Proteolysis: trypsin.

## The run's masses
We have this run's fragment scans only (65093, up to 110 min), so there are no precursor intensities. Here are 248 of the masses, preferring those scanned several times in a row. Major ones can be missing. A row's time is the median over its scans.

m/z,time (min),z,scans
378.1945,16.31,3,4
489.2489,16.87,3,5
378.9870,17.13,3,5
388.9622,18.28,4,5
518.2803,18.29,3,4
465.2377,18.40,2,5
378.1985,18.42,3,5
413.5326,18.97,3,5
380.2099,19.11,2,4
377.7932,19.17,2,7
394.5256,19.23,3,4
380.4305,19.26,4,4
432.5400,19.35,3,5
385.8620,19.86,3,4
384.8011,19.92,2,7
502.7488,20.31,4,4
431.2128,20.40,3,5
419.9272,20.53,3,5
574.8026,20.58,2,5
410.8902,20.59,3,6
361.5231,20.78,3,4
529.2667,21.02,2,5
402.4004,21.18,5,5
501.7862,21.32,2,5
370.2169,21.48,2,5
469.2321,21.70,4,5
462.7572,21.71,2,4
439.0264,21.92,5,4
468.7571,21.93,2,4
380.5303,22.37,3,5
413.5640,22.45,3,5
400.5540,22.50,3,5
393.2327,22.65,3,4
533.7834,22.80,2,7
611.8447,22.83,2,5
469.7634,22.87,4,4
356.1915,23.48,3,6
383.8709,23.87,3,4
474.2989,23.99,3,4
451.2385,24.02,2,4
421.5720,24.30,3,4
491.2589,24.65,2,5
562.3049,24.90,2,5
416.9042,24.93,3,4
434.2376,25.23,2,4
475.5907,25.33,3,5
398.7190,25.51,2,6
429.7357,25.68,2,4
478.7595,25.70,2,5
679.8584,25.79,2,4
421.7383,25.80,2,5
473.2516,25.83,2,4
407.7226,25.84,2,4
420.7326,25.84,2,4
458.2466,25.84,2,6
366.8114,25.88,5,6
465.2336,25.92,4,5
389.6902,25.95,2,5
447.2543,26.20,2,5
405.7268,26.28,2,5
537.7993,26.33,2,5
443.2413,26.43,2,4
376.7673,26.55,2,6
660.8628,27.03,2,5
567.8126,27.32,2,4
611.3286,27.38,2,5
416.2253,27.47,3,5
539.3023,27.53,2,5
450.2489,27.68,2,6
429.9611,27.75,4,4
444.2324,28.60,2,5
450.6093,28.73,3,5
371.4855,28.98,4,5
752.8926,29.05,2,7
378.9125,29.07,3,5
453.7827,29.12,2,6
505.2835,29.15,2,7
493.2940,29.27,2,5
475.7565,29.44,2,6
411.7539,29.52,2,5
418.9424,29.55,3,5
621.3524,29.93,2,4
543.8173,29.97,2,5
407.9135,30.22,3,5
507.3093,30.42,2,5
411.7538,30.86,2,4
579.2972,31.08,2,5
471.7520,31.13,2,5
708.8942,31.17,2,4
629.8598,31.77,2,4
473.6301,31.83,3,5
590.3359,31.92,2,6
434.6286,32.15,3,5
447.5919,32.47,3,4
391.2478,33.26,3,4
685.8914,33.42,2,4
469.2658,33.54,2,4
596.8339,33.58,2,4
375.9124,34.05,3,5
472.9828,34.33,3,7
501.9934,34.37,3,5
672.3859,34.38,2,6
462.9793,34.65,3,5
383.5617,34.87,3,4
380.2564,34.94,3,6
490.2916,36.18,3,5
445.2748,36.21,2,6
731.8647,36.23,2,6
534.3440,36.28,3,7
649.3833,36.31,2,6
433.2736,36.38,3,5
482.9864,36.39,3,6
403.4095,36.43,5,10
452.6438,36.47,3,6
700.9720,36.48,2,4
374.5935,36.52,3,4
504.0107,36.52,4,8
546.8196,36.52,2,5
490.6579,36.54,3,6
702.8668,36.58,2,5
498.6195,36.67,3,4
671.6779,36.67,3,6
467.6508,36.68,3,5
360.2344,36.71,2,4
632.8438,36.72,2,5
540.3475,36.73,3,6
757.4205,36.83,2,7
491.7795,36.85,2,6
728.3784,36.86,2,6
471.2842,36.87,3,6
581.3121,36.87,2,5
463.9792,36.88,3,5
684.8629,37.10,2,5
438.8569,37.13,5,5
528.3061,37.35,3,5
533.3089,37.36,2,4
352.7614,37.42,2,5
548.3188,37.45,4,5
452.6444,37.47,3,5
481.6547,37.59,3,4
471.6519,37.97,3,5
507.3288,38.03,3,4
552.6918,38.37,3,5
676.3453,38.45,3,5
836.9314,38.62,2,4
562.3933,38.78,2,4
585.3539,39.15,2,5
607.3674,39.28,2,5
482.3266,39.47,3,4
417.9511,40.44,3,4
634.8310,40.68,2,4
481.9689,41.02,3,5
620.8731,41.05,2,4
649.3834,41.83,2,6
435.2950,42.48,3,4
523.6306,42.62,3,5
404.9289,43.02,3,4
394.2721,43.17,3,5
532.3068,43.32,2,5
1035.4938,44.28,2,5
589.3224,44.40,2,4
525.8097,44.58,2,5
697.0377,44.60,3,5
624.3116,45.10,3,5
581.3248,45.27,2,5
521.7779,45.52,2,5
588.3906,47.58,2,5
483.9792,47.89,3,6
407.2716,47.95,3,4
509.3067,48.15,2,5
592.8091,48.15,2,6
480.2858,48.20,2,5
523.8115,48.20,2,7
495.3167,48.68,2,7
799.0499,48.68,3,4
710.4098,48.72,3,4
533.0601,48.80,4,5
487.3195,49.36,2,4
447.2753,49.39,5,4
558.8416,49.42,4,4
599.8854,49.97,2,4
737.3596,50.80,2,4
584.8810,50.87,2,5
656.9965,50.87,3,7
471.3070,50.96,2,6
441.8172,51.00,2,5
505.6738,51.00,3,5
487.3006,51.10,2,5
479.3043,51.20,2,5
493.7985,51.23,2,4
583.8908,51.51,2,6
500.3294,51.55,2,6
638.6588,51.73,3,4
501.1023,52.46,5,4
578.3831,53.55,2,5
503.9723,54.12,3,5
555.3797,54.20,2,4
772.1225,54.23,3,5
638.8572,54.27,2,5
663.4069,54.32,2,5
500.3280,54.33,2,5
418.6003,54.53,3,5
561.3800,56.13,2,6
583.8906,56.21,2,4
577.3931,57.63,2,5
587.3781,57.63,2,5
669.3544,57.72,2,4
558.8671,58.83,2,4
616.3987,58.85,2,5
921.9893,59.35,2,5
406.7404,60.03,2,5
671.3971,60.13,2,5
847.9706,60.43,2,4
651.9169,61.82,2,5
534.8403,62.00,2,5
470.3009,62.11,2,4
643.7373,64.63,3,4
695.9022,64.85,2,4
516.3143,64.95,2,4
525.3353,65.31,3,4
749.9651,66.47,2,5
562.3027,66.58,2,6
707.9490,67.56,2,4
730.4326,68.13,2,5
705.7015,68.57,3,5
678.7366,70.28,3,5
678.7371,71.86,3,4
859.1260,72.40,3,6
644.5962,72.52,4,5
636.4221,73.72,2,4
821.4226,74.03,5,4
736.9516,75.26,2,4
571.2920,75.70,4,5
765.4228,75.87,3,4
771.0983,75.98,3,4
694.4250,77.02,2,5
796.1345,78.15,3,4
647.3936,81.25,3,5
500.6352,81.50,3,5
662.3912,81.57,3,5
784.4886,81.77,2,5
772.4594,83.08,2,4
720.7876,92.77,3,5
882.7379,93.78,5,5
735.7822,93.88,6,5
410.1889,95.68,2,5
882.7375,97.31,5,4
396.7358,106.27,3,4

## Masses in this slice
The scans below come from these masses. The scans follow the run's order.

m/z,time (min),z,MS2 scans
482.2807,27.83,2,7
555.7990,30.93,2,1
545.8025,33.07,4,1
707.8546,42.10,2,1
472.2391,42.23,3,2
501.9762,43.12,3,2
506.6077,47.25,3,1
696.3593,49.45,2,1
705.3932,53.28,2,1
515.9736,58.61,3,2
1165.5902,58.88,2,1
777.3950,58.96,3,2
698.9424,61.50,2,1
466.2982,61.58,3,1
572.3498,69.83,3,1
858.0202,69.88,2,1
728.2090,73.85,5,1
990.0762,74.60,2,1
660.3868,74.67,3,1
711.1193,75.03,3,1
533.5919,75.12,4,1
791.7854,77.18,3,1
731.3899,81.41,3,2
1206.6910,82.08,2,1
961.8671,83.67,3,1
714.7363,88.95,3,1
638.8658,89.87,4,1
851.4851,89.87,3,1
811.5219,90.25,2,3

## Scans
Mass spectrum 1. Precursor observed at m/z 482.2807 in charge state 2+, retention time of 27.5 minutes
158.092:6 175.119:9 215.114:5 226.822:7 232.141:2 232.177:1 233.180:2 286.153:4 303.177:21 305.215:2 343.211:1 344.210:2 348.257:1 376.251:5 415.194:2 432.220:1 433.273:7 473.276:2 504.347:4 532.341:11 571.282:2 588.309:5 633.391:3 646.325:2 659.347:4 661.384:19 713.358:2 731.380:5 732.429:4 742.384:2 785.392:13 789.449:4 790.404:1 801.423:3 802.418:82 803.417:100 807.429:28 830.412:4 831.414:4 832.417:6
First choice: (+304.21)-AGVEAGR, 99%
Peak identities:
| m/z | ion |
|---|---|
| 303.18 | y3 |
| 661.38 | b4 |
| 532.34 | b3 |
| 175.12 | y1 |
| 433.27 | b2 |
| 158.09 | y1-NH3 |
| 588.31 | y6 |
| 215.11 | y2-NH3 |
| 376.25 | b1 |
| 286.15 | y3-NH3 |
| 789.45 | b6 |
| 504.35 | a3 |
| 633.39 | a4 |
| 571.28 | y6-NH3 |
| 232.14 | y2 |
| 415.19 | y4-NH3 |
| 305.22 | whole tag |
| 473.28 | parent-H2O²⁺ |
| 432.22 | y4 |
| 348.26 | a1 |

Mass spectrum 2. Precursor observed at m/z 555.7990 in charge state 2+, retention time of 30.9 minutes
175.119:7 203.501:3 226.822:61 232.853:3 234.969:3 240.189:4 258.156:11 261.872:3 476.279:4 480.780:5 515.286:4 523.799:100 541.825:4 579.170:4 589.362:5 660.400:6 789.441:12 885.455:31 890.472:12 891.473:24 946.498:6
First choice: (+304.21)-GNIAEM(+15.99)R, 90%
Peak identities:
| m/z | ion |
|---|---|
| 523.80 | parent-CH4SO²⁺ |
| 789.44 | b5 |
| 258.16 | y2-CH4SO |
| 175.12 | y1 |
| 660.40 | b4 |
| 589.36 | b3 |
| 476.28 | b2 |

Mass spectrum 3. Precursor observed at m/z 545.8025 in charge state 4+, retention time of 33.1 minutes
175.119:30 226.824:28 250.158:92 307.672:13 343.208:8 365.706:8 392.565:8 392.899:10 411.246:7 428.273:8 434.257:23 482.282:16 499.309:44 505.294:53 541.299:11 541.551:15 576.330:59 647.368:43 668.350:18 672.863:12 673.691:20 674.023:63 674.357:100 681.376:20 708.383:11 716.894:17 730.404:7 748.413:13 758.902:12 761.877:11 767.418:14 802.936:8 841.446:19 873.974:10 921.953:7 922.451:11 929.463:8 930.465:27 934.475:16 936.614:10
First choice: (+304.21)-EAAATAGEK(+304.21)EDAPRR, 99%
Peak identities:
| m/z | ion |
|---|---|
| 250.16 | y4²⁺ |
| 576.33 | b3 |
| 505.29 | b2 |
| 499.31 | y4 |
| 647.37 | b4 |
| 175.12 | y1 |
| 434.26 | b1 |
| 681.38 | y9²⁺ |
| 841.45 | b11²⁺ |
| 716.89 | y10²⁺ |
| 482.28 | y4-NH3 |
| 541.55 | parent-NH3⁴⁺ |
| 767.42 | y11²⁺ |
| 748.41 | b5 |
| 307.67 | y5²⁺ |
| 672.86 | y9-NH3²⁺ |
| 758.90 | y11-NH3²⁺ |
| 541.30 | parent-H2O⁴⁺ |
| 708.38 | y10-NH3²⁺ |
| 873.97 | y14²⁺ |
| 392.90 | y7³⁺ M+1 |
| 392.57 | y7³⁺ |
| 802.94 | y12²⁺ |
| 428.27 | y3 |
| 411.25 | y3-NH3 |
| 730.40 | b5-H2O |

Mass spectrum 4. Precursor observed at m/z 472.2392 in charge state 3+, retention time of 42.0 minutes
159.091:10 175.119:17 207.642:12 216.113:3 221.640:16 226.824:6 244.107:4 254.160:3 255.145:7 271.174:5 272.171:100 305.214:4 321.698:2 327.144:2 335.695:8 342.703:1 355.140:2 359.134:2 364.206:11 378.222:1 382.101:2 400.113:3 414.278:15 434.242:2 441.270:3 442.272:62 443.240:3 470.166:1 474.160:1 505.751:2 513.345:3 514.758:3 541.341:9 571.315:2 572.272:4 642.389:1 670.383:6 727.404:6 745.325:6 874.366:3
First choice: (+304.21)-HVEGWDDPR, 99%
Peak identities:
| m/z | ion |
|---|---|
| 272.17 | y2 |
| 442.27 | b1 |
| 175.12 | y1 |
| 221.64 | b1²⁺ |
| 414.28 | a1 |
| 364.21 | b4²⁺ |
| 159.09 | imm W |
| 541.34 | b2 |
| 335.70 | b3²⁺ |
| 255.15 | y2-NH3 |
| 670.38 | b3 |
| 745.33 | y6 |
| 727.40 | b4 |
| 271.17 | b2²⁺ |
| 305.21 | whole tag |
| 244.11 | GW internal |
| 572.27 | b7²⁺ |
| 514.76 | b6²⁺ |
| 513.35 | a2 |
| 216.11 | GW-CO internal |
| 254.16 | y2-H2O |
| 874.37 | y7 |
| 359.13 | GWD internal |
| 505.75 | b6-H2O²⁺ |
| 474.16 | GWDD internal |
| 642.39 | a3 |

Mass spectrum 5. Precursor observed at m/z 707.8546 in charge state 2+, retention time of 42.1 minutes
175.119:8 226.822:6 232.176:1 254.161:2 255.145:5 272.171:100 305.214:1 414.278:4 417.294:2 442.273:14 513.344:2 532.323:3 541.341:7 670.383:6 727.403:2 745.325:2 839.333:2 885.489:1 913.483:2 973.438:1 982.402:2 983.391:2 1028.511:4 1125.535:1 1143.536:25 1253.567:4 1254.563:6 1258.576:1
The same neutral mass as scan 4, at another charge and at about the same time. Shared peaks include scan 4's b1, b2, b3, b4, y1, y2 and y6.
First choice: (+304.21)-HVEGWDDPR, 99%
Peak identities:
| m/z | ion |
|---|---|
| 272.17 | y2 |
| 1143.54 | b7 |
| 442.27 | b1 |
| 175.12 | y1 |
| 541.34 | b2 |
| 670.38 | b3 |
| 255.15 | y2-NH3 |
| 1028.51 | b6 |
| 414.28 | a1 |
| 254.16 | y2-H2O |
| 727.40 | b4 |
| 745.33 | y6 |
| 913.48 | b5 |
| 513.34 | a2 |
| 885.49 | a5 |
| 305.21 | whole tag |
| 973.44 | y8 |
| 1125.54 | b7-H2O |

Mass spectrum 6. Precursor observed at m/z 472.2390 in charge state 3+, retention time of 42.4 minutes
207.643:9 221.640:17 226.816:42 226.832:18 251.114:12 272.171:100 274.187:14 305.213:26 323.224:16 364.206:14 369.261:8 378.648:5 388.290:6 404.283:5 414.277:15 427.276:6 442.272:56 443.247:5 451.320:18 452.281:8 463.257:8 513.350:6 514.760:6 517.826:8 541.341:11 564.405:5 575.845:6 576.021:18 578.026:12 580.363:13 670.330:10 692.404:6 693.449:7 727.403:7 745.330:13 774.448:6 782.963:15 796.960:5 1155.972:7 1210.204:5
The same neutral mass as scan 5, at another charge and at about the same time. Shared peaks include that scan's b1, b2, b4, y2 and y6.
First choice: (+304.21)-HVEGWDDPR, 99%
Peak identities:
| m/z | ion |
|---|---|
| 272.17 | y2 |
| 442.27 | b1 |
| 305.21 | whole tag |
| 221.64 | b1²⁺ |
| 414.28 | a1 |
| 364.21 | b4²⁺ |
| 745.33 | y6 |
| 541.34 | b2 |
| 727.40 | b4 |
| 514.76 | b6²⁺ |
| 513.35 | a2 |

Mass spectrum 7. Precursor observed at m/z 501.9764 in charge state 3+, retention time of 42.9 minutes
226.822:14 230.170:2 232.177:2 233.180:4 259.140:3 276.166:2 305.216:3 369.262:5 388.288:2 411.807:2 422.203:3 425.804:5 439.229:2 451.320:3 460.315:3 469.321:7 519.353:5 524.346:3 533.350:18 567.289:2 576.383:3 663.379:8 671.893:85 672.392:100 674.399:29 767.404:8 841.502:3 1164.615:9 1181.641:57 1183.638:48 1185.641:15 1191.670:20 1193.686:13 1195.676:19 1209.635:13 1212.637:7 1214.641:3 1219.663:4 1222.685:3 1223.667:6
First choice: (+304.21)-K(+304.21)ISQYTR, 90%
Peak identities:
| m/z | ion |
|---|---|
| 533.35 | b4²⁺ |
| 767.40 | y6 |
| 469.32 | b3²⁺ |
| 425.80 | b2²⁺ |
| 369.26 | b1²⁺ |
| 259.14 | y2-NH3 |
| 460.32 | b3-H2O²⁺ |
| 305.22 | whole tag |
| 524.35 | b4-H2O²⁺ |
| 422.20 | y3-NH3 |
| 567.29 | y4 |
| 276.17 | y2 |
| 439.23 | y3 |

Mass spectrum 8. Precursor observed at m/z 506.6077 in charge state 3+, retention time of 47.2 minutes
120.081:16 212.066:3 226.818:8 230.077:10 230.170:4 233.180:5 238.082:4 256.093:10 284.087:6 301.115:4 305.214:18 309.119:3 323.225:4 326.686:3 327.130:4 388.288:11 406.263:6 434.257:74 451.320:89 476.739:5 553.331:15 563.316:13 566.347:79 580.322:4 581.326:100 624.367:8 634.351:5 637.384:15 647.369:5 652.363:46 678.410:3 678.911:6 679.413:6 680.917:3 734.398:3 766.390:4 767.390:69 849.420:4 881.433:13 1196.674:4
First choice: (+304.21)-EFADNADK(+304.21), 99%
Peak identities:
| m/z | ion |
|---|---|
| 581.33 | b2 |
| 451.32 | y1 |
| 566.35 | y2 |
| 434.26 | b1 |
| 767.39 | b4 |
| 652.36 | b3 |
| 305.21 | whole tag |
| 120.08 | imm F |
| 637.38 | y3 |
| 553.33 | a2 |
| 881.43 | b5 |
| 563.32 | b2-H2O |
| 230.08 | DN internal |
| 624.37 | a3 |
| 406.26 | a1 |
| 634.35 | b3-H2O |
| 849.42 | y5-NH3 |
| 301.12 | ADN internal |
| 734.40 | y4-NH3 |

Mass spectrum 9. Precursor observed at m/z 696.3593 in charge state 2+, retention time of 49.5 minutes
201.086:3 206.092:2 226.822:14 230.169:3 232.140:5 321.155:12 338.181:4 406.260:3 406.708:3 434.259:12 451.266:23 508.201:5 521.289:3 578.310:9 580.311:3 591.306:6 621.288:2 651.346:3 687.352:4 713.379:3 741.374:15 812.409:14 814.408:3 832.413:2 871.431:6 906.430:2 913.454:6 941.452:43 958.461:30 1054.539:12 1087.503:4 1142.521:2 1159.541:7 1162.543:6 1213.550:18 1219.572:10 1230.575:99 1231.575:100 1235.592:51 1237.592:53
First choice: (+304.21)-ESGYAEIYR, 99%
Peak identities:
| m/z | ion |
|---|---|
| 941.45 | b6 |
| 958.46 | y8 |
| 451.27 | y3 |
| 741.37 | b4 |
| 812.41 | b5 |
| 434.26 | b1 |
| 321.16 | y2-NH3 |
| 1054.54 | b7 |
| 578.31 | b3 |
| 871.43 | y7 |
| 913.45 | a6 |
| 338.18 | y2 |
| 687.35 | parent-H2O²⁺ |
| 651.35 | y5 |
| 814.41 | y6 |
| 713.38 | a4 |
| 521.29 | b2 |
| 406.26 | a1 |
| 580.31 | y4 |

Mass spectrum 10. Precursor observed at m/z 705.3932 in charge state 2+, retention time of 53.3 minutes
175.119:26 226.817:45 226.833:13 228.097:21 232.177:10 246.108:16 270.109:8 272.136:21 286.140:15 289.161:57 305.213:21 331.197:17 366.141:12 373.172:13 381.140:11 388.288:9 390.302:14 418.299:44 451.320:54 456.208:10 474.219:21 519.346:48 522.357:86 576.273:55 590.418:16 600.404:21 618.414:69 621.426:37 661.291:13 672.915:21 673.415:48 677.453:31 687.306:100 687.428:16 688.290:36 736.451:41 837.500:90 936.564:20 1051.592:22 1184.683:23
First choice: TSGIDVTDVAK(+304.21), 99%
Peak identities:
| m/z | ion |
|---|---|
| 837.50 | y5 |
| 522.36 | y2 |
| 451.32 | y1 |
| 736.45 | y4 |
| 621.43 | y3 |
| 1051.59 | y7 |
| 228.10 | b3-H2O |
| 474.22 | b5 |
| 305.21 | whole tag |
| 936.56 | y6 |
| 246.11 | b3 |
| 286.14 | GID internal |
| 373.17 | SGID internal |
| 456.21 | b5-H2O |

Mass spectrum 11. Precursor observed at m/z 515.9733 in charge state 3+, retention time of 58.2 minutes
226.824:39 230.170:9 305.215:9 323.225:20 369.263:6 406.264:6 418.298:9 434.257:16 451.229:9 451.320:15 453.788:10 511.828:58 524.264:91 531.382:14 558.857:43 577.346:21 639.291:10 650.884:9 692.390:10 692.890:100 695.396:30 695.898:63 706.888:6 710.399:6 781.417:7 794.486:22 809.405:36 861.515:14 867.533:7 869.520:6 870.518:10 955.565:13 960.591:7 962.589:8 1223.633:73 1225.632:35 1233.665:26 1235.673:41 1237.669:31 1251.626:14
First choice: (+304.21)-K(+304.21)AVDMFAR, 99%
Peak identities:
| m/z | ion |
|---|---|
| 524.26 | y4 |
| 511.83 | b4²⁺ |
| 809.41 | y7 |
| 577.35 | b5²⁺ |
| 639.29 | y5 |
| 305.22 | whole tag |
| 650.88 | b6²⁺ |
| 369.26 | b1²⁺ |

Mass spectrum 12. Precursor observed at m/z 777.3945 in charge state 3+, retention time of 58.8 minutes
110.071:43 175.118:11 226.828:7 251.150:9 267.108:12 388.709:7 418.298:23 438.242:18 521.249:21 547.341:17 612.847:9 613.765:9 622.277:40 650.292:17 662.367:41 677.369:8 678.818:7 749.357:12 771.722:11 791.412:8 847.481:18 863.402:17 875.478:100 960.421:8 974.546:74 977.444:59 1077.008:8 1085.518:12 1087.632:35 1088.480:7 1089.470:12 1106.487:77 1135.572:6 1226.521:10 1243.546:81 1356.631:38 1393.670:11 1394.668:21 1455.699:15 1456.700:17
First choice: (+304.21)-IEDNVVIHENNVENMTR, 99%
Peak identities:
| m/z | ion |
|---|---|
| 875.48 | b5 |
| 1243.55 | y10 |
| 1106.49 | y9 |
| 974.55 | b6 |
| 977.44 | y8 |
| 110.07 | imm H |
| 662.37 | b3 |
| 622.28 | y10²⁺ |
| 1356.63 | y11 |
| 1087.63 | b7 |
| 418.30 | b1 |
| 521.25 | y4 |
| 847.48 | a5 |
| 547.34 | b2 |
| 1456.70 | y12 M+1 |
| 650.29 | y5 |
| 863.40 | y7 |
| 1455.70 | y12 |
| 1089.47 | y9-NH3 |
| 749.36 | y6 |
| 267.11 | HE internal |
| 175.12 | y1 |
| 771.72 | parent-NH3³⁺ |
| 1226.52 | y10-NH3 |
| 612.85 | b8²⁺ |
| 251.15 | IH internal |
| 613.77 | y10-NH3²⁺ |
| 677.37 | b9²⁺ |
| 960.42 | y8-NH3 |
| 791.41 | b11²⁺ |
| 678.82 | y11²⁺ |
| 1088.48 | y9-H2O |

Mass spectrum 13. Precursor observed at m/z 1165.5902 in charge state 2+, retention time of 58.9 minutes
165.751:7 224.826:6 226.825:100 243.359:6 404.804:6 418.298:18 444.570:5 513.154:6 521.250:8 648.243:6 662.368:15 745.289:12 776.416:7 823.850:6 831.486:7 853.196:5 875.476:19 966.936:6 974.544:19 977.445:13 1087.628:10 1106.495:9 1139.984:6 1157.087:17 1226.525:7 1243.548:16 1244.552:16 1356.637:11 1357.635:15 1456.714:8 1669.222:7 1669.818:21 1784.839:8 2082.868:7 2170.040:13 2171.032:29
The same neutral mass as scan 12, in a different charge state and at about the same time. Recurring here: that scan's b5, b6, b7, y4, y8, y9, y10 and y11.
First choice: (+304.21)-IEDNVVIHENNVENMTR, 99%
Peak identities:
| m/z | ion |
|---|---|
| 875.48 | b5 |
| 974.54 | b6 |
| 418.30 | b1 |
| 1157.09 | parent-NH3²⁺ |
| 1244.55 | y10 M+1 |
| 1243.55 | y10 |
| 662.37 | b3 |
| 1357.64 | y11 M+1 |
| 977.45 | y8 |
| 1356.64 | y11 |
| 1087.63 | b7 |
| 1106.50 | y9 |
| 521.25 | y4 |
| 776.42 | b4 |
| 1226.53 | y10-NH3 |

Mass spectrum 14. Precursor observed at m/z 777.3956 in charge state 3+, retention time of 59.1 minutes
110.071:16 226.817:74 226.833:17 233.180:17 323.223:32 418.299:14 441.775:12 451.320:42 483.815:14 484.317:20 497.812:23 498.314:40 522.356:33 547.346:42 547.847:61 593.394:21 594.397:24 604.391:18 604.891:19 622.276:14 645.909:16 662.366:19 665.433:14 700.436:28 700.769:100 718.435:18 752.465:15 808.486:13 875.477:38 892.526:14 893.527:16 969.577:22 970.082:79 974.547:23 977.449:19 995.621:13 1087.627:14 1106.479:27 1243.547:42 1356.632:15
The same neutral mass as scan 13, in a different charge state and at about the same time. Recurring here: scan 13's b3, b5, b6, b7, y8, y9, y10 and y11.
First choice: (+304.21)-IEDNVVIHENNVENMTR, 99%
Peak identities:
| m/z | ion |
|---|---|
| 547.35 | b2 |
| 1243.55 | y10 |
| 875.48 | b5 |
| 1106.48 | y9 |
| 974.55 | b6 |
| 977.45 | y8 |
| 662.37 | b3 |
| 110.07 | imm H |
| 1356.63 | y11 |
| 418.30 | b1 |
| 622.28 | y10²⁺ |
| 1087.63 | b7 |

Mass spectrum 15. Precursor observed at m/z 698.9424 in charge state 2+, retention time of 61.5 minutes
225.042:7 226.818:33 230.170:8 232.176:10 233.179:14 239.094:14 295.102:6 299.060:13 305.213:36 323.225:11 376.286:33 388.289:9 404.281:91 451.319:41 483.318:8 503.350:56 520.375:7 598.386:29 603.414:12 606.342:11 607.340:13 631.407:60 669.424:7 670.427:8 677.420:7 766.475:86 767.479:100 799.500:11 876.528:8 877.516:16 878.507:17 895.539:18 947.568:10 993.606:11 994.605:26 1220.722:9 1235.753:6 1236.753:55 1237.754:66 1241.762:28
First choice: (+304.21)-VVQPAFK(+304.21), 99%
Peak identities:
| m/z | ion |
|---|---|
| 404.28 | b1 |
| 766.48 | y4 |
| 631.41 | b3 |
| 503.35 | b2 |
| 451.32 | y1 |
| 305.21 | whole tag |
| 376.29 | a1 |
| 598.39 | y2 |
| 603.41 | a3 |
| 799.50 | b5 |
| 993.61 | y6 |
| 669.42 | y3 |

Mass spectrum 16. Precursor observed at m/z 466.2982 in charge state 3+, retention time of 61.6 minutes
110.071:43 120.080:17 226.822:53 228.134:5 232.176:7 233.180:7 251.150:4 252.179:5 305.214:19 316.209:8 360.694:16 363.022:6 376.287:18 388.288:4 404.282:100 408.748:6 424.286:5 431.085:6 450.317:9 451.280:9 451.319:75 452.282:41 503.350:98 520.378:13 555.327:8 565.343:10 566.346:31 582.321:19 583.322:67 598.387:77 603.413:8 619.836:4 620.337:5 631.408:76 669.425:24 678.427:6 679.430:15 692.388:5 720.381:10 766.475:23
The same neutral mass as scan 15, in a different charge state and at about the same time. Shared peaks include scan 15's b1, b2, b3, y1, y2, y3 and y4.
First choice: (+304.21)-VVQPAFK(+304.21), 99%
Peak identities:
| m/z | ion |
|---|---|
| 404.28 | b1 |
| 503.35 | b2 |
| 598.39 | y2 |
| 631.41 | b3 |
| 451.32 | y1 |
| 669.43 | y3 |
| 766.48 | y4 |
| 305.21 | whole tag |
| 376.29 | a1 |
| 120.08 | imm F |
| 603.41 | a3 |
| 228.13 | VQ internal |

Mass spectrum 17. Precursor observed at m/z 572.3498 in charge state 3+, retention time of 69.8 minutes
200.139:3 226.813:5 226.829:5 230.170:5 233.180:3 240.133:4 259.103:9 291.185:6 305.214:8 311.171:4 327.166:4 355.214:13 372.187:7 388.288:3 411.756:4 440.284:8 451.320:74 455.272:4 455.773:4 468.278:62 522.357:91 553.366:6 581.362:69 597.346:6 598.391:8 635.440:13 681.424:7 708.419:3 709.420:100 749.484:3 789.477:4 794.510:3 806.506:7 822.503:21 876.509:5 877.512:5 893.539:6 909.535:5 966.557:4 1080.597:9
First choice: (+304.21)-YIQISGNLAK(+304.21), 99%
Peak identities:
| m/z | ion |
|---|---|
| 709.42 | b3 |
| 522.36 | y2 |
| 451.32 | y1 |
| 581.36 | b2 |
| 468.28 | b1 |
| 822.50 | b4 |
| 635.44 | y3 |
| 259.10 | SGN internal |
| 1080.60 | b7 |
| 440.28 | a1 |
| 305.21 | whole tag |
| 681.42 | a3 |
| 806.51 | y5 |
| 372.19 | ISGN internal |
| 893.54 | y6 |
| 553.37 | a2 |
| 909.54 | b5 |
| 877.51 | y6-NH3 M+1 |
| 876.51 | y6-NH3 |
| 966.56 | b6 |
| 789.48 | y5-NH3 |
| 749.48 | y4 |
| 794.51 | a4 |

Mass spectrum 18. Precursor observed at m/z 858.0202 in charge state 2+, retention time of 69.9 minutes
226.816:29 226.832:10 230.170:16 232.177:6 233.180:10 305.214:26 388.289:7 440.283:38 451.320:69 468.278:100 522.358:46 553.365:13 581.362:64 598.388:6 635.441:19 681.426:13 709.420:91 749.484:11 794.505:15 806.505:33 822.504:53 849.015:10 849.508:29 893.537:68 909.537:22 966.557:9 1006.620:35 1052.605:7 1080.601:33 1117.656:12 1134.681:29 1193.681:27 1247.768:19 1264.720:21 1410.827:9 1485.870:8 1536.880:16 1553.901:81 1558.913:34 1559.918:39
The same neutral mass as scan 17, at another charge and at about the same time. The peaks in common include scan 17's b6, b7, y1, y2, y3, y4, y5 and y6.
First choice: (+304.21)-YIQISGNLAK(+304.21), 99%
Peak identities:
| m/z | ion |
|---|---|
| 468.28 | b1 |
| 709.42 | b3 |
| 451.32 | y1 |
| 893.54 | y6 |
| 581.36 | b2 |
| 822.50 | b4 |
| 522.36 | y2 |
| 440.28 | a1 |
| 1006.62 | y7 |
| 1080.60 | b7 |
| 806.51 | y5 |
| 1134.68 | y8 |
| 849.51 | parent-NH3²⁺ |
| 1193.68 | b8 |
| 305.21 | whole tag |
| 909.54 | b5 |
| 1264.72 | b9 |
| 1247.77 | y9 |
| 635.44 | y3 |
| 794.51 | a4 |
| 681.43 | a3 |
| 553.37 | a2 |
| 1117.66 | y8-NH3 |
| 749.48 | y4 |
| 849.02 | parent-H2O²⁺ |
| 966.56 | b6 |
| 1052.61 | a7 |

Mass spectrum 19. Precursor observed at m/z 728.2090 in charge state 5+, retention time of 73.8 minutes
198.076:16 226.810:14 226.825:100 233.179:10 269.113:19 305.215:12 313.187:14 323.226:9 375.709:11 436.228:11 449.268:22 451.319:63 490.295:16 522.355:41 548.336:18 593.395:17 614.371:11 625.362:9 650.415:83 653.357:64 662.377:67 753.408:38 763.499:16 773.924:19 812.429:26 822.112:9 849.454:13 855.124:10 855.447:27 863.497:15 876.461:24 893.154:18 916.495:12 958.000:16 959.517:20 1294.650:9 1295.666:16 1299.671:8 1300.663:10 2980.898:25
First choice: no peptide assigned

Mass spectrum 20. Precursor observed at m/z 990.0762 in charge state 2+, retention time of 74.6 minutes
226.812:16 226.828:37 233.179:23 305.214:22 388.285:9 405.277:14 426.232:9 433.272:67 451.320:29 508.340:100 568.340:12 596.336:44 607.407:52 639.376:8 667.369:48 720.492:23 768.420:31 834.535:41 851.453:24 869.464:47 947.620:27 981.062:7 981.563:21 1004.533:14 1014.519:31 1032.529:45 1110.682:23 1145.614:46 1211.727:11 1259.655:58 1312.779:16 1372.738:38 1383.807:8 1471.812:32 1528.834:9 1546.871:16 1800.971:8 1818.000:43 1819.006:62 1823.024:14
First choice: (+304.21)-QYATTYINIVGK(+304.21), 99%
Peak identities:
| m/z | ion |
|---|---|
| 508.34 | y2 |
| 433.27 | b1 |
| 1259.66 | b8 |
| 607.41 | y3 |
| 667.37 | b3 |
| 869.46 | b5 |
| 1145.61 | b7 |
| 1032.53 | b6 |
| 596.34 | b2 |
| 834.54 | y5 |
| 1372.74 | b9 |
| 1471.81 | b10 |
| 1014.52 | b6-H2O |
| 768.42 | b4 |
| 451.32 | y1 |
| 947.62 | y6 |
| 851.45 | b5-H2O |
| 1110.68 | y7 |
| 720.49 | y4 |
| 305.21 | whole tag |
| 981.56 | parent-NH3²⁺ |
| 1312.78 | y9 |
| 1546.87 | y11 |
| 405.28 | a1 |
| 1004.53 | a6 |
| 568.34 | a2 |
| 1211.73 | y8 |
| 1528.83 | b11 |
| 1383.81 | y10 |
| 639.38 | a3 |
| 981.06 | parent-H2O²⁺ |

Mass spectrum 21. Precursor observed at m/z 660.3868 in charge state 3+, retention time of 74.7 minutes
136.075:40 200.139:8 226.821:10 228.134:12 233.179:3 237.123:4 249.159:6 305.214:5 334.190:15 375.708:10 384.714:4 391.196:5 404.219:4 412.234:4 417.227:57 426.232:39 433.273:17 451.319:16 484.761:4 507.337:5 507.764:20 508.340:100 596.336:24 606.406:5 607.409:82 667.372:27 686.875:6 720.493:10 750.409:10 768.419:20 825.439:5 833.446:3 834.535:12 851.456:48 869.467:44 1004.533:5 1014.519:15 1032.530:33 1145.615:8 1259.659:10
Same neutral mass as scan 20, at another charge and at about the same time. Recurring here: that scan's b6, b7, b8, y1, y2, y3, y4 and y5.
First choice: (+304.21)-QYATTYINIVGK(+304.21), 99%
Peak identities:
| m/z | ion |
|---|---|
| 508.34 | y2 |
| 607.41 | y3 |
| 851.46 | b5-H2O |
| 869.47 | b5 |
| 136.08 | imm Y |
| 1032.53 | b6 |
| 667.37 | b3 |
| 596.34 | b2 |
| 768.42 | b4 |
| 433.27 | b1 |
| 451.32 | y1 |
| 1014.52 | b6-H2O |
| 834.54 | y5 |
| 228.13 | IN internal |
| 750.41 | b4-H2O |
| 720.49 | y4 |
| 1259.66 | b8 |
| 1145.62 | b7 |
| 200.14 | IN-CO internal |
| 1004.53 | a6 |
| 305.21 | whole tag |
| 391.20 | YIN internal |

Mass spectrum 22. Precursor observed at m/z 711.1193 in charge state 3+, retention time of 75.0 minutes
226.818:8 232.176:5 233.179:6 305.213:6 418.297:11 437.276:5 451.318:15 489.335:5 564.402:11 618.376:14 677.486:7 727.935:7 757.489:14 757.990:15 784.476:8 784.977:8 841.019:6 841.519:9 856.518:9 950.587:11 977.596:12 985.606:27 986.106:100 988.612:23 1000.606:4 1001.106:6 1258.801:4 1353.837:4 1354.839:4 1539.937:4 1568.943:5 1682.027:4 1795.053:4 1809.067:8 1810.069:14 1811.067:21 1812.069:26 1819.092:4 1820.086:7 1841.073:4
First choice: (+304.21)-IAEVRPQVSGIILK(+304.21), 99%
Peak identities:
| m/z | ion |
|---|---|
| 757.99 | y11²⁺ M+1 |
| 451.32 | y1 |
| 618.38 | b3 |
| 757.49 | y11²⁺ |
| 418.30 | b1 |
| 564.40 | y2 |
| 856.52 | b5-NH3 |
| 841.52 | b13²⁺ M+1 |
| 784.98 | b12²⁺ M+1 |
| 784.48 | b12²⁺ |
| 727.94 | b11²⁺ |
| 677.49 | y3 |
| 841.02 | b13²⁺ |
| 305.21 | whole tag |
| 437.28 | b5²⁺ |
| 489.34 | b2 |
| 1258.80 | y9 |

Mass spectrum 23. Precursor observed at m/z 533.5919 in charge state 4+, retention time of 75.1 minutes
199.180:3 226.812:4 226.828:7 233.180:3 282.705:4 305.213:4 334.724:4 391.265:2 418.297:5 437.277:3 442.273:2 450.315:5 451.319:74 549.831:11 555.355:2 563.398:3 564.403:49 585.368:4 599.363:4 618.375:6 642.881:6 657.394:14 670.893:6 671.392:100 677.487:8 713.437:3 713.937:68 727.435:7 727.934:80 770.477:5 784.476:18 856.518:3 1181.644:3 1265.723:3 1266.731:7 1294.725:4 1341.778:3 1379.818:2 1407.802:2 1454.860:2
The same neutral mass as scan 22, at another charge and at about the same time. Shared peaks include scan 22's b1, b3, b5²⁺, b11²⁺, b12²⁺, y1, y2 and y3.
First choice: (+304.21)-IAEVRPQVSGIILK(+304.21), 99%
Peak identities:
| m/z | ion |
|---|---|
| 671.39 | b10²⁺ |
| 727.93 | b11²⁺ |
| 451.32 | y1 |
| 564.40 | y2 |
| 784.48 | b12²⁺ |
| 549.83 | b7²⁺ |
| 677.49 | y3 |
| 642.88 | b9²⁺ |
| 618.38 | b3 |
| 418.30 | b1 |
| 599.36 | b8²⁺ |
| 305.21 | whole tag |
| 282.71 | y2²⁺ |
| 1341.78 | b10 |
| 856.52 | b5-NH3 |
| 437.28 | b5²⁺ |
| 1454.86 | b11 |

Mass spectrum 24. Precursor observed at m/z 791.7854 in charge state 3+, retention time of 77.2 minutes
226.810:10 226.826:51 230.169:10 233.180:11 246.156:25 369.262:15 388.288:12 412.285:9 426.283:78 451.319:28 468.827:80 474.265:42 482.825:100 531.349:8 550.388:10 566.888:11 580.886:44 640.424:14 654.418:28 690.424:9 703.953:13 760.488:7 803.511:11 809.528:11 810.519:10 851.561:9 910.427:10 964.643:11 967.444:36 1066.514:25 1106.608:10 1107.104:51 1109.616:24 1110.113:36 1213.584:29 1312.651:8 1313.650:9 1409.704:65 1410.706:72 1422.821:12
First choice: (+304.21)-K(+304.21)NIPVFVGSSFDVEAR, 99%
Peak identities:
| m/z | ion |
|---|---|
| 482.83 | b3²⁺ |
| 426.28 | b2²⁺ |
| 1410.71 | y13 M+1 |
| 1409.70 | y13 |
| 580.89 | b5²⁺ |
| 474.27 | y4 |
| 967.44 | y9 |
| 1213.58 | y11 |
| 654.42 | b6²⁺ |
| 246.16 | y2 |
| 1066.51 | y10 |
| 369.26 | b1²⁺ |
| 703.95 | b7²⁺ |
| 964.64 | b3 |
| 910.43 | y8 |
| 1313.65 | y12 M+1 |
| 851.56 | b2 |
| 531.35 | b4²⁺ |
| 1312.65 | y12 |

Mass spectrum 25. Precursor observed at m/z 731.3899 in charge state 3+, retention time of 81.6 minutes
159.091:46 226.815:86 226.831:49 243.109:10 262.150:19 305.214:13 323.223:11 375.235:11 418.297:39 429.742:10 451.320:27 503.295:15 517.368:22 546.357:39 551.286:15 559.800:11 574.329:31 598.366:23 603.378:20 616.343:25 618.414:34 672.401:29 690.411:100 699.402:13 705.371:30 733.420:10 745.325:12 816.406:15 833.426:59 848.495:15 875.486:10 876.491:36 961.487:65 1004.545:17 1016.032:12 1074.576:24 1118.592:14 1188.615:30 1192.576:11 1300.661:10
First choice: (+304.21)-LQGSWQNLQQMAQLSR, 99%
Peak identities:
| m/z | ion |
|---|---|
| 690.41 | b4 |
| 961.49 | y8 |
| 833.43 | y7 |
| 159.09 | imm W |
| 546.36 | b2 |
| 418.30 | b1 |
| 876.49 | b5 |
| 574.33 | y5 |
| 1188.62 | y10 |
| 705.37 | y6 |
| 672.40 | b4-H2O |
| 1074.58 | y9 |
| 603.38 | b3 |
| 262.15 | y2 |
| 1004.55 | b6 |
| 848.50 | a5 |
| 503.30 | y4 |
| 816.41 | y7-NH3 |
| 1118.59 | b7 |
| 305.21 | whole tag |
| 375.24 | y3 |
| 243.11 | QN internal |

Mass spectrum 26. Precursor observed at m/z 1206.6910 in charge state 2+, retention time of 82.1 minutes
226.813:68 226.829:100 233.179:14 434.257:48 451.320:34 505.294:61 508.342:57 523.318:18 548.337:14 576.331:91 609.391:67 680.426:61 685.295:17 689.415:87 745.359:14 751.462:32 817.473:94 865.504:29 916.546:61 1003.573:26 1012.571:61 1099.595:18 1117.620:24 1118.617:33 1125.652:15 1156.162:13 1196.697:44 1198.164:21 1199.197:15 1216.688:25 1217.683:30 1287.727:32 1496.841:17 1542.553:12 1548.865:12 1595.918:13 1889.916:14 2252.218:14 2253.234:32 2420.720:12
First choice: (+304.21)-EAAIQVSNVAIFNAATGK(+304.21), 99%
Peak identities:
| m/z | ion |
|---|---|
| 817.47 | b5 |
| 576.33 | b3 |
| 689.42 | b4 |
| 609.39 | y3 |
| 505.29 | b2 |
| 916.55 | b6 |
| 680.43 | y4 |
| 1012.57 | y7 |
| 508.34 | y2 |
| 434.26 | b1 |
| 1196.70 | y9 |
| 451.32 | y1 |
| 1118.62 | b8 M+1 |
| 751.46 | y5 |
| 1287.73 | b10 |
| 1217.68 | b9 M+1 |
| 865.50 | y6 |
| 1003.57 | b7 |
| 1216.69 | b9 |
| 1117.62 | b8 |
| 1198.16 | parent-NH3²⁺ |
| 1099.60 | b8-H2O |
| 1496.84 | y12 |
| 1125.65 | y8 |
| 548.34 | a3 |
| 1595.92 | y13 |

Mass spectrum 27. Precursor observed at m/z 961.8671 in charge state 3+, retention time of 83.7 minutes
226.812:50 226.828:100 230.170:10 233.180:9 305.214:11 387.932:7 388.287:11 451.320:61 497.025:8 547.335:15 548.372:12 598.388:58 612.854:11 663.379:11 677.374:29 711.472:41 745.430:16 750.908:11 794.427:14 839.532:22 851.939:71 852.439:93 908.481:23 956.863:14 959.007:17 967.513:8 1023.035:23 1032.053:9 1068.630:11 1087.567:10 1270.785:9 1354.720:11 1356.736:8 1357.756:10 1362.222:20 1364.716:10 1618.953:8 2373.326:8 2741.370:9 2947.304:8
First choice: (+304.21)-NK(+304.21)QNMEFSDLTQQLFK(+304.21), 99%
Peak identities:
| m/z | ion |
|---|---|
| 852.44 | b9²⁺ M+1 |
| 851.94 | b9²⁺ |
| 451.32 | y1 |
| 598.39 | y2 |
| 711.47 | y3 |
| 677.37 | b6²⁺ |
| 908.48 | b10²⁺ |
| 1023.04 | b12²⁺ |
| 839.53 | y4 |
| 959.01 | b11²⁺ |
| 547.34 | b4²⁺ |
| 794.43 | b8²⁺ |
| 305.21 | whole tag |
| 612.85 | b5²⁺ |
| 1068.63 | y6 |
| 750.91 | b7²⁺ |

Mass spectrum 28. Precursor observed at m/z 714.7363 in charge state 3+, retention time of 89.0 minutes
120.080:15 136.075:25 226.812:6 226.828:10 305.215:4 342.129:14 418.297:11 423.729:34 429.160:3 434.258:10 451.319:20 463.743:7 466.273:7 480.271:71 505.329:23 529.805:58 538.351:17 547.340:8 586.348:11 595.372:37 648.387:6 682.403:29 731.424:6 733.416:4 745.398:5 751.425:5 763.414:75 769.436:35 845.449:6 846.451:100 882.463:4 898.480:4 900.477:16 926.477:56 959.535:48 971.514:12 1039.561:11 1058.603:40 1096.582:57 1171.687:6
First choice: (+304.21)-ISPEDIVIAMSSGSK(+304.21), 99%
Peak identities:
| m/z | ion |
|---|---|
| 846.45 | b5 |
| 959.54 | b6 |
| 1058.60 | b7 |
| 595.37 | y3 |
| 769.44 | y5 |
| 682.40 | y4 |
| 505.33 | b2 |
| 451.32 | y1 |
| 538.35 | y2 |
| 900.48 | y6 |
| 342.13 | PED internal |
| 971.51 | y7 |
| 418.30 | b1 |
| 731.42 | b4 |
| 1171.69 | b8 |
| 751.43 | y5-H2O |
| 305.22 | whole tag |
| 882.46 | y6-H2O |
| 429.16 | SPED internal |

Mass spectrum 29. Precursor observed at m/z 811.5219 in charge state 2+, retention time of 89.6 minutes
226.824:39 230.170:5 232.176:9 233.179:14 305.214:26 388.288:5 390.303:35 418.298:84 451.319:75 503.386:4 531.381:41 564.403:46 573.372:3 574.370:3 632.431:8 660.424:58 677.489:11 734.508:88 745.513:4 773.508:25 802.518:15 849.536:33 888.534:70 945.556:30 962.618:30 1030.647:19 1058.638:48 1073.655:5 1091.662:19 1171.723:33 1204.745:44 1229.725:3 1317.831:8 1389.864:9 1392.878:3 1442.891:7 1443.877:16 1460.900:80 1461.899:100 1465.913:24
First choice: (+304.21)-ILELDGLLK(+304.21), 99%
Peak identities:
| m/z | ion |
|---|---|
| 734.51 | y4 |
| 418.30 | b1 |
| 451.32 | y1 |
| 888.53 | b5 |
| 660.42 | b3 |
| 1058.64 | b7 |
| 564.40 | y2 |
| 1204.75 | y8 |
| 531.38 | b2 |
| 390.30 | a1 |
| 1171.72 | b8 |
| 849.54 | y5 |
| 962.62 | y6 |
| 945.56 | b6 |
| 305.21 | whole tag |
| 773.51 | b4 |
| 1091.66 | y7 |
| 1030.65 | a7 |
| 802.52 | parent-H2O²⁺ |
| 677.49 | y3 |
| 632.43 | a3 |
| 1073.66 | y7-H2O |
| 745.51 | a4 |
| 503.39 | a2 |

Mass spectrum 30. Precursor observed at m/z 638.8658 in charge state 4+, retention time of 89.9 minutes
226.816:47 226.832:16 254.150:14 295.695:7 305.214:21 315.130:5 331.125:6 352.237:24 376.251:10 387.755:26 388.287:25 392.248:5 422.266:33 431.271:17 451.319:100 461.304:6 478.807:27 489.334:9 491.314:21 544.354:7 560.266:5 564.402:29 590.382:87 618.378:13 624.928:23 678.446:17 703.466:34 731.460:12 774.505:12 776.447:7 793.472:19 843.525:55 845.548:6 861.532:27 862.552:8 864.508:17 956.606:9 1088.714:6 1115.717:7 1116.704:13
First choice: (+304.21)-SVVLASLLAAESNEADNLK(+304.21), 99%
Peak identities:
| m/z | ion |
|---|---|
| 451.32 | y1 |
| 590.38 | b3 |
| 843.53 | b6-H2O |
| 703.47 | b4 |
| 564.40 | y2 |
| 861.53 | b6 |
| 491.31 | b2 |
| 305.21 | whole tag |
| 793.47 | y4 |
| 678.45 | y3 |
| 864.51 | y5 |
| 774.51 | b5 |
| 956.61 | b7-H2O |
| 776.45 | y4-NH3 |
| 331.13 | ESN internal |
| 392.25 | b1 |
| 315.13 | NEA internal |

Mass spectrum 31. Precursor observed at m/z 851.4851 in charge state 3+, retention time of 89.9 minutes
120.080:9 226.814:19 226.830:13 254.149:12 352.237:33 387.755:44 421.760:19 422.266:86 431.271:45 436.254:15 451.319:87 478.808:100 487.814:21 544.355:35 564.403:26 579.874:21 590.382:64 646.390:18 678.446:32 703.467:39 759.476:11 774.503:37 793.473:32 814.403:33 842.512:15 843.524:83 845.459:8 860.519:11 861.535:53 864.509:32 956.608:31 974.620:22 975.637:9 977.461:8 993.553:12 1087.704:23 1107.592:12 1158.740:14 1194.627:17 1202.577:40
The same neutral mass as scan 30, in a different charge state and at about the same time. Recurring here: scan 30's b4, b5, b6, y1, y2, y3, y4 and y5.
First choice: (+304.21)-SVVLASLLAAESNEADNLK(+304.21), 99%
Peak identities:
| m/z | ion |
|---|---|
| 451.32 | y1 |
| 843.52 | b6-H2O |
| 590.38 | b3 |
| 861.54 | b6 |
| 703.47 | b4 |
| 774.50 | b5 |
| 793.47 | y4 |
| 678.45 | y3 |
| 864.51 | y5 |
| 956.61 | b7-H2O |
| 564.40 | y2 |
| 1087.70 | b8 |
| 974.62 | b7 |
| 1194.63 | y8 |
| 1158.74 | b9 |
| 993.55 | y6 |
| 1107.59 | y7 |

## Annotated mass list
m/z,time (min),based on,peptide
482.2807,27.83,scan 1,(+304.21)-AGVEAGR
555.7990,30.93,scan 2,(+304.21)-GNIAEM(+15.99)R
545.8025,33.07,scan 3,(+304.21)-EAAATAGEK(+304.21)EDAPRR
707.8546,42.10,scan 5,(+304.21)-HVEGWDDPR
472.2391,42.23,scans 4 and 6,(+304.21)-HVEGWDDPR
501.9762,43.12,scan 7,(+304.21)-K(+304.21)ISQYTR
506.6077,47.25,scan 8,(+304.21)-EFADNADK(+304.21)
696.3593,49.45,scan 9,(+304.21)-ESGYAEIYR
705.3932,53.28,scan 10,TSGIDVTDVAK(+304.21)
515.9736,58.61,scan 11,(+304.21)-K(+304.21)AVDMFAR
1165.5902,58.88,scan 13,(+304.21)-IEDNVVIHENNVENMTR
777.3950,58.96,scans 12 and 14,(+304.21)-IEDNVVIHENNVENMTR
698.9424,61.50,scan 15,(+304.21)-VVQPAFK(+304.21)
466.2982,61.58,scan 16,(+304.21)-VVQPAFK(+304.21)
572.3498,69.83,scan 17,(+304.21)-YIQISGNLAK(+304.21)
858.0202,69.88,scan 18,(+304.21)-YIQISGNLAK(+304.21)
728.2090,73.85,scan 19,unlabelled
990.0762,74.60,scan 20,(+304.21)-QYATTYINIVGK(+304.21)
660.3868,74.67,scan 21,(+304.21)-QYATTYINIVGK(+304.21)
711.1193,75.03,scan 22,(+304.21)-IAEVRPQVSGIILK(+304.21)
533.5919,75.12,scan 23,(+304.21)-IAEVRPQVSGIILK(+304.21)
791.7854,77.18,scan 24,(+304.21)-K(+304.21)NIPVFVGSSFDVEAR
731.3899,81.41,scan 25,(+304.21)-LQGSWQNLQQMAQLSR
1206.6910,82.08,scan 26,(+304.21)-EAAIQVSNVAIFNAATGK(+304.21)
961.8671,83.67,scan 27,(+304.21)-NK(+304.21)QNMEFSDLTQQLFK(+304.21)
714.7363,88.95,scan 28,(+304.21)-ISPEDIVIAMSSGSK(+304.21)
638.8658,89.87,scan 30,(+304.21)-SVVLASLLAAESNEADNLK(+304.21)
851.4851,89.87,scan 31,(+304.21)-SVVLASLLAAESNEADNLK(+304.21)
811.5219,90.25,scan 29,(+304.21)-ILELDGLLK(+304.21)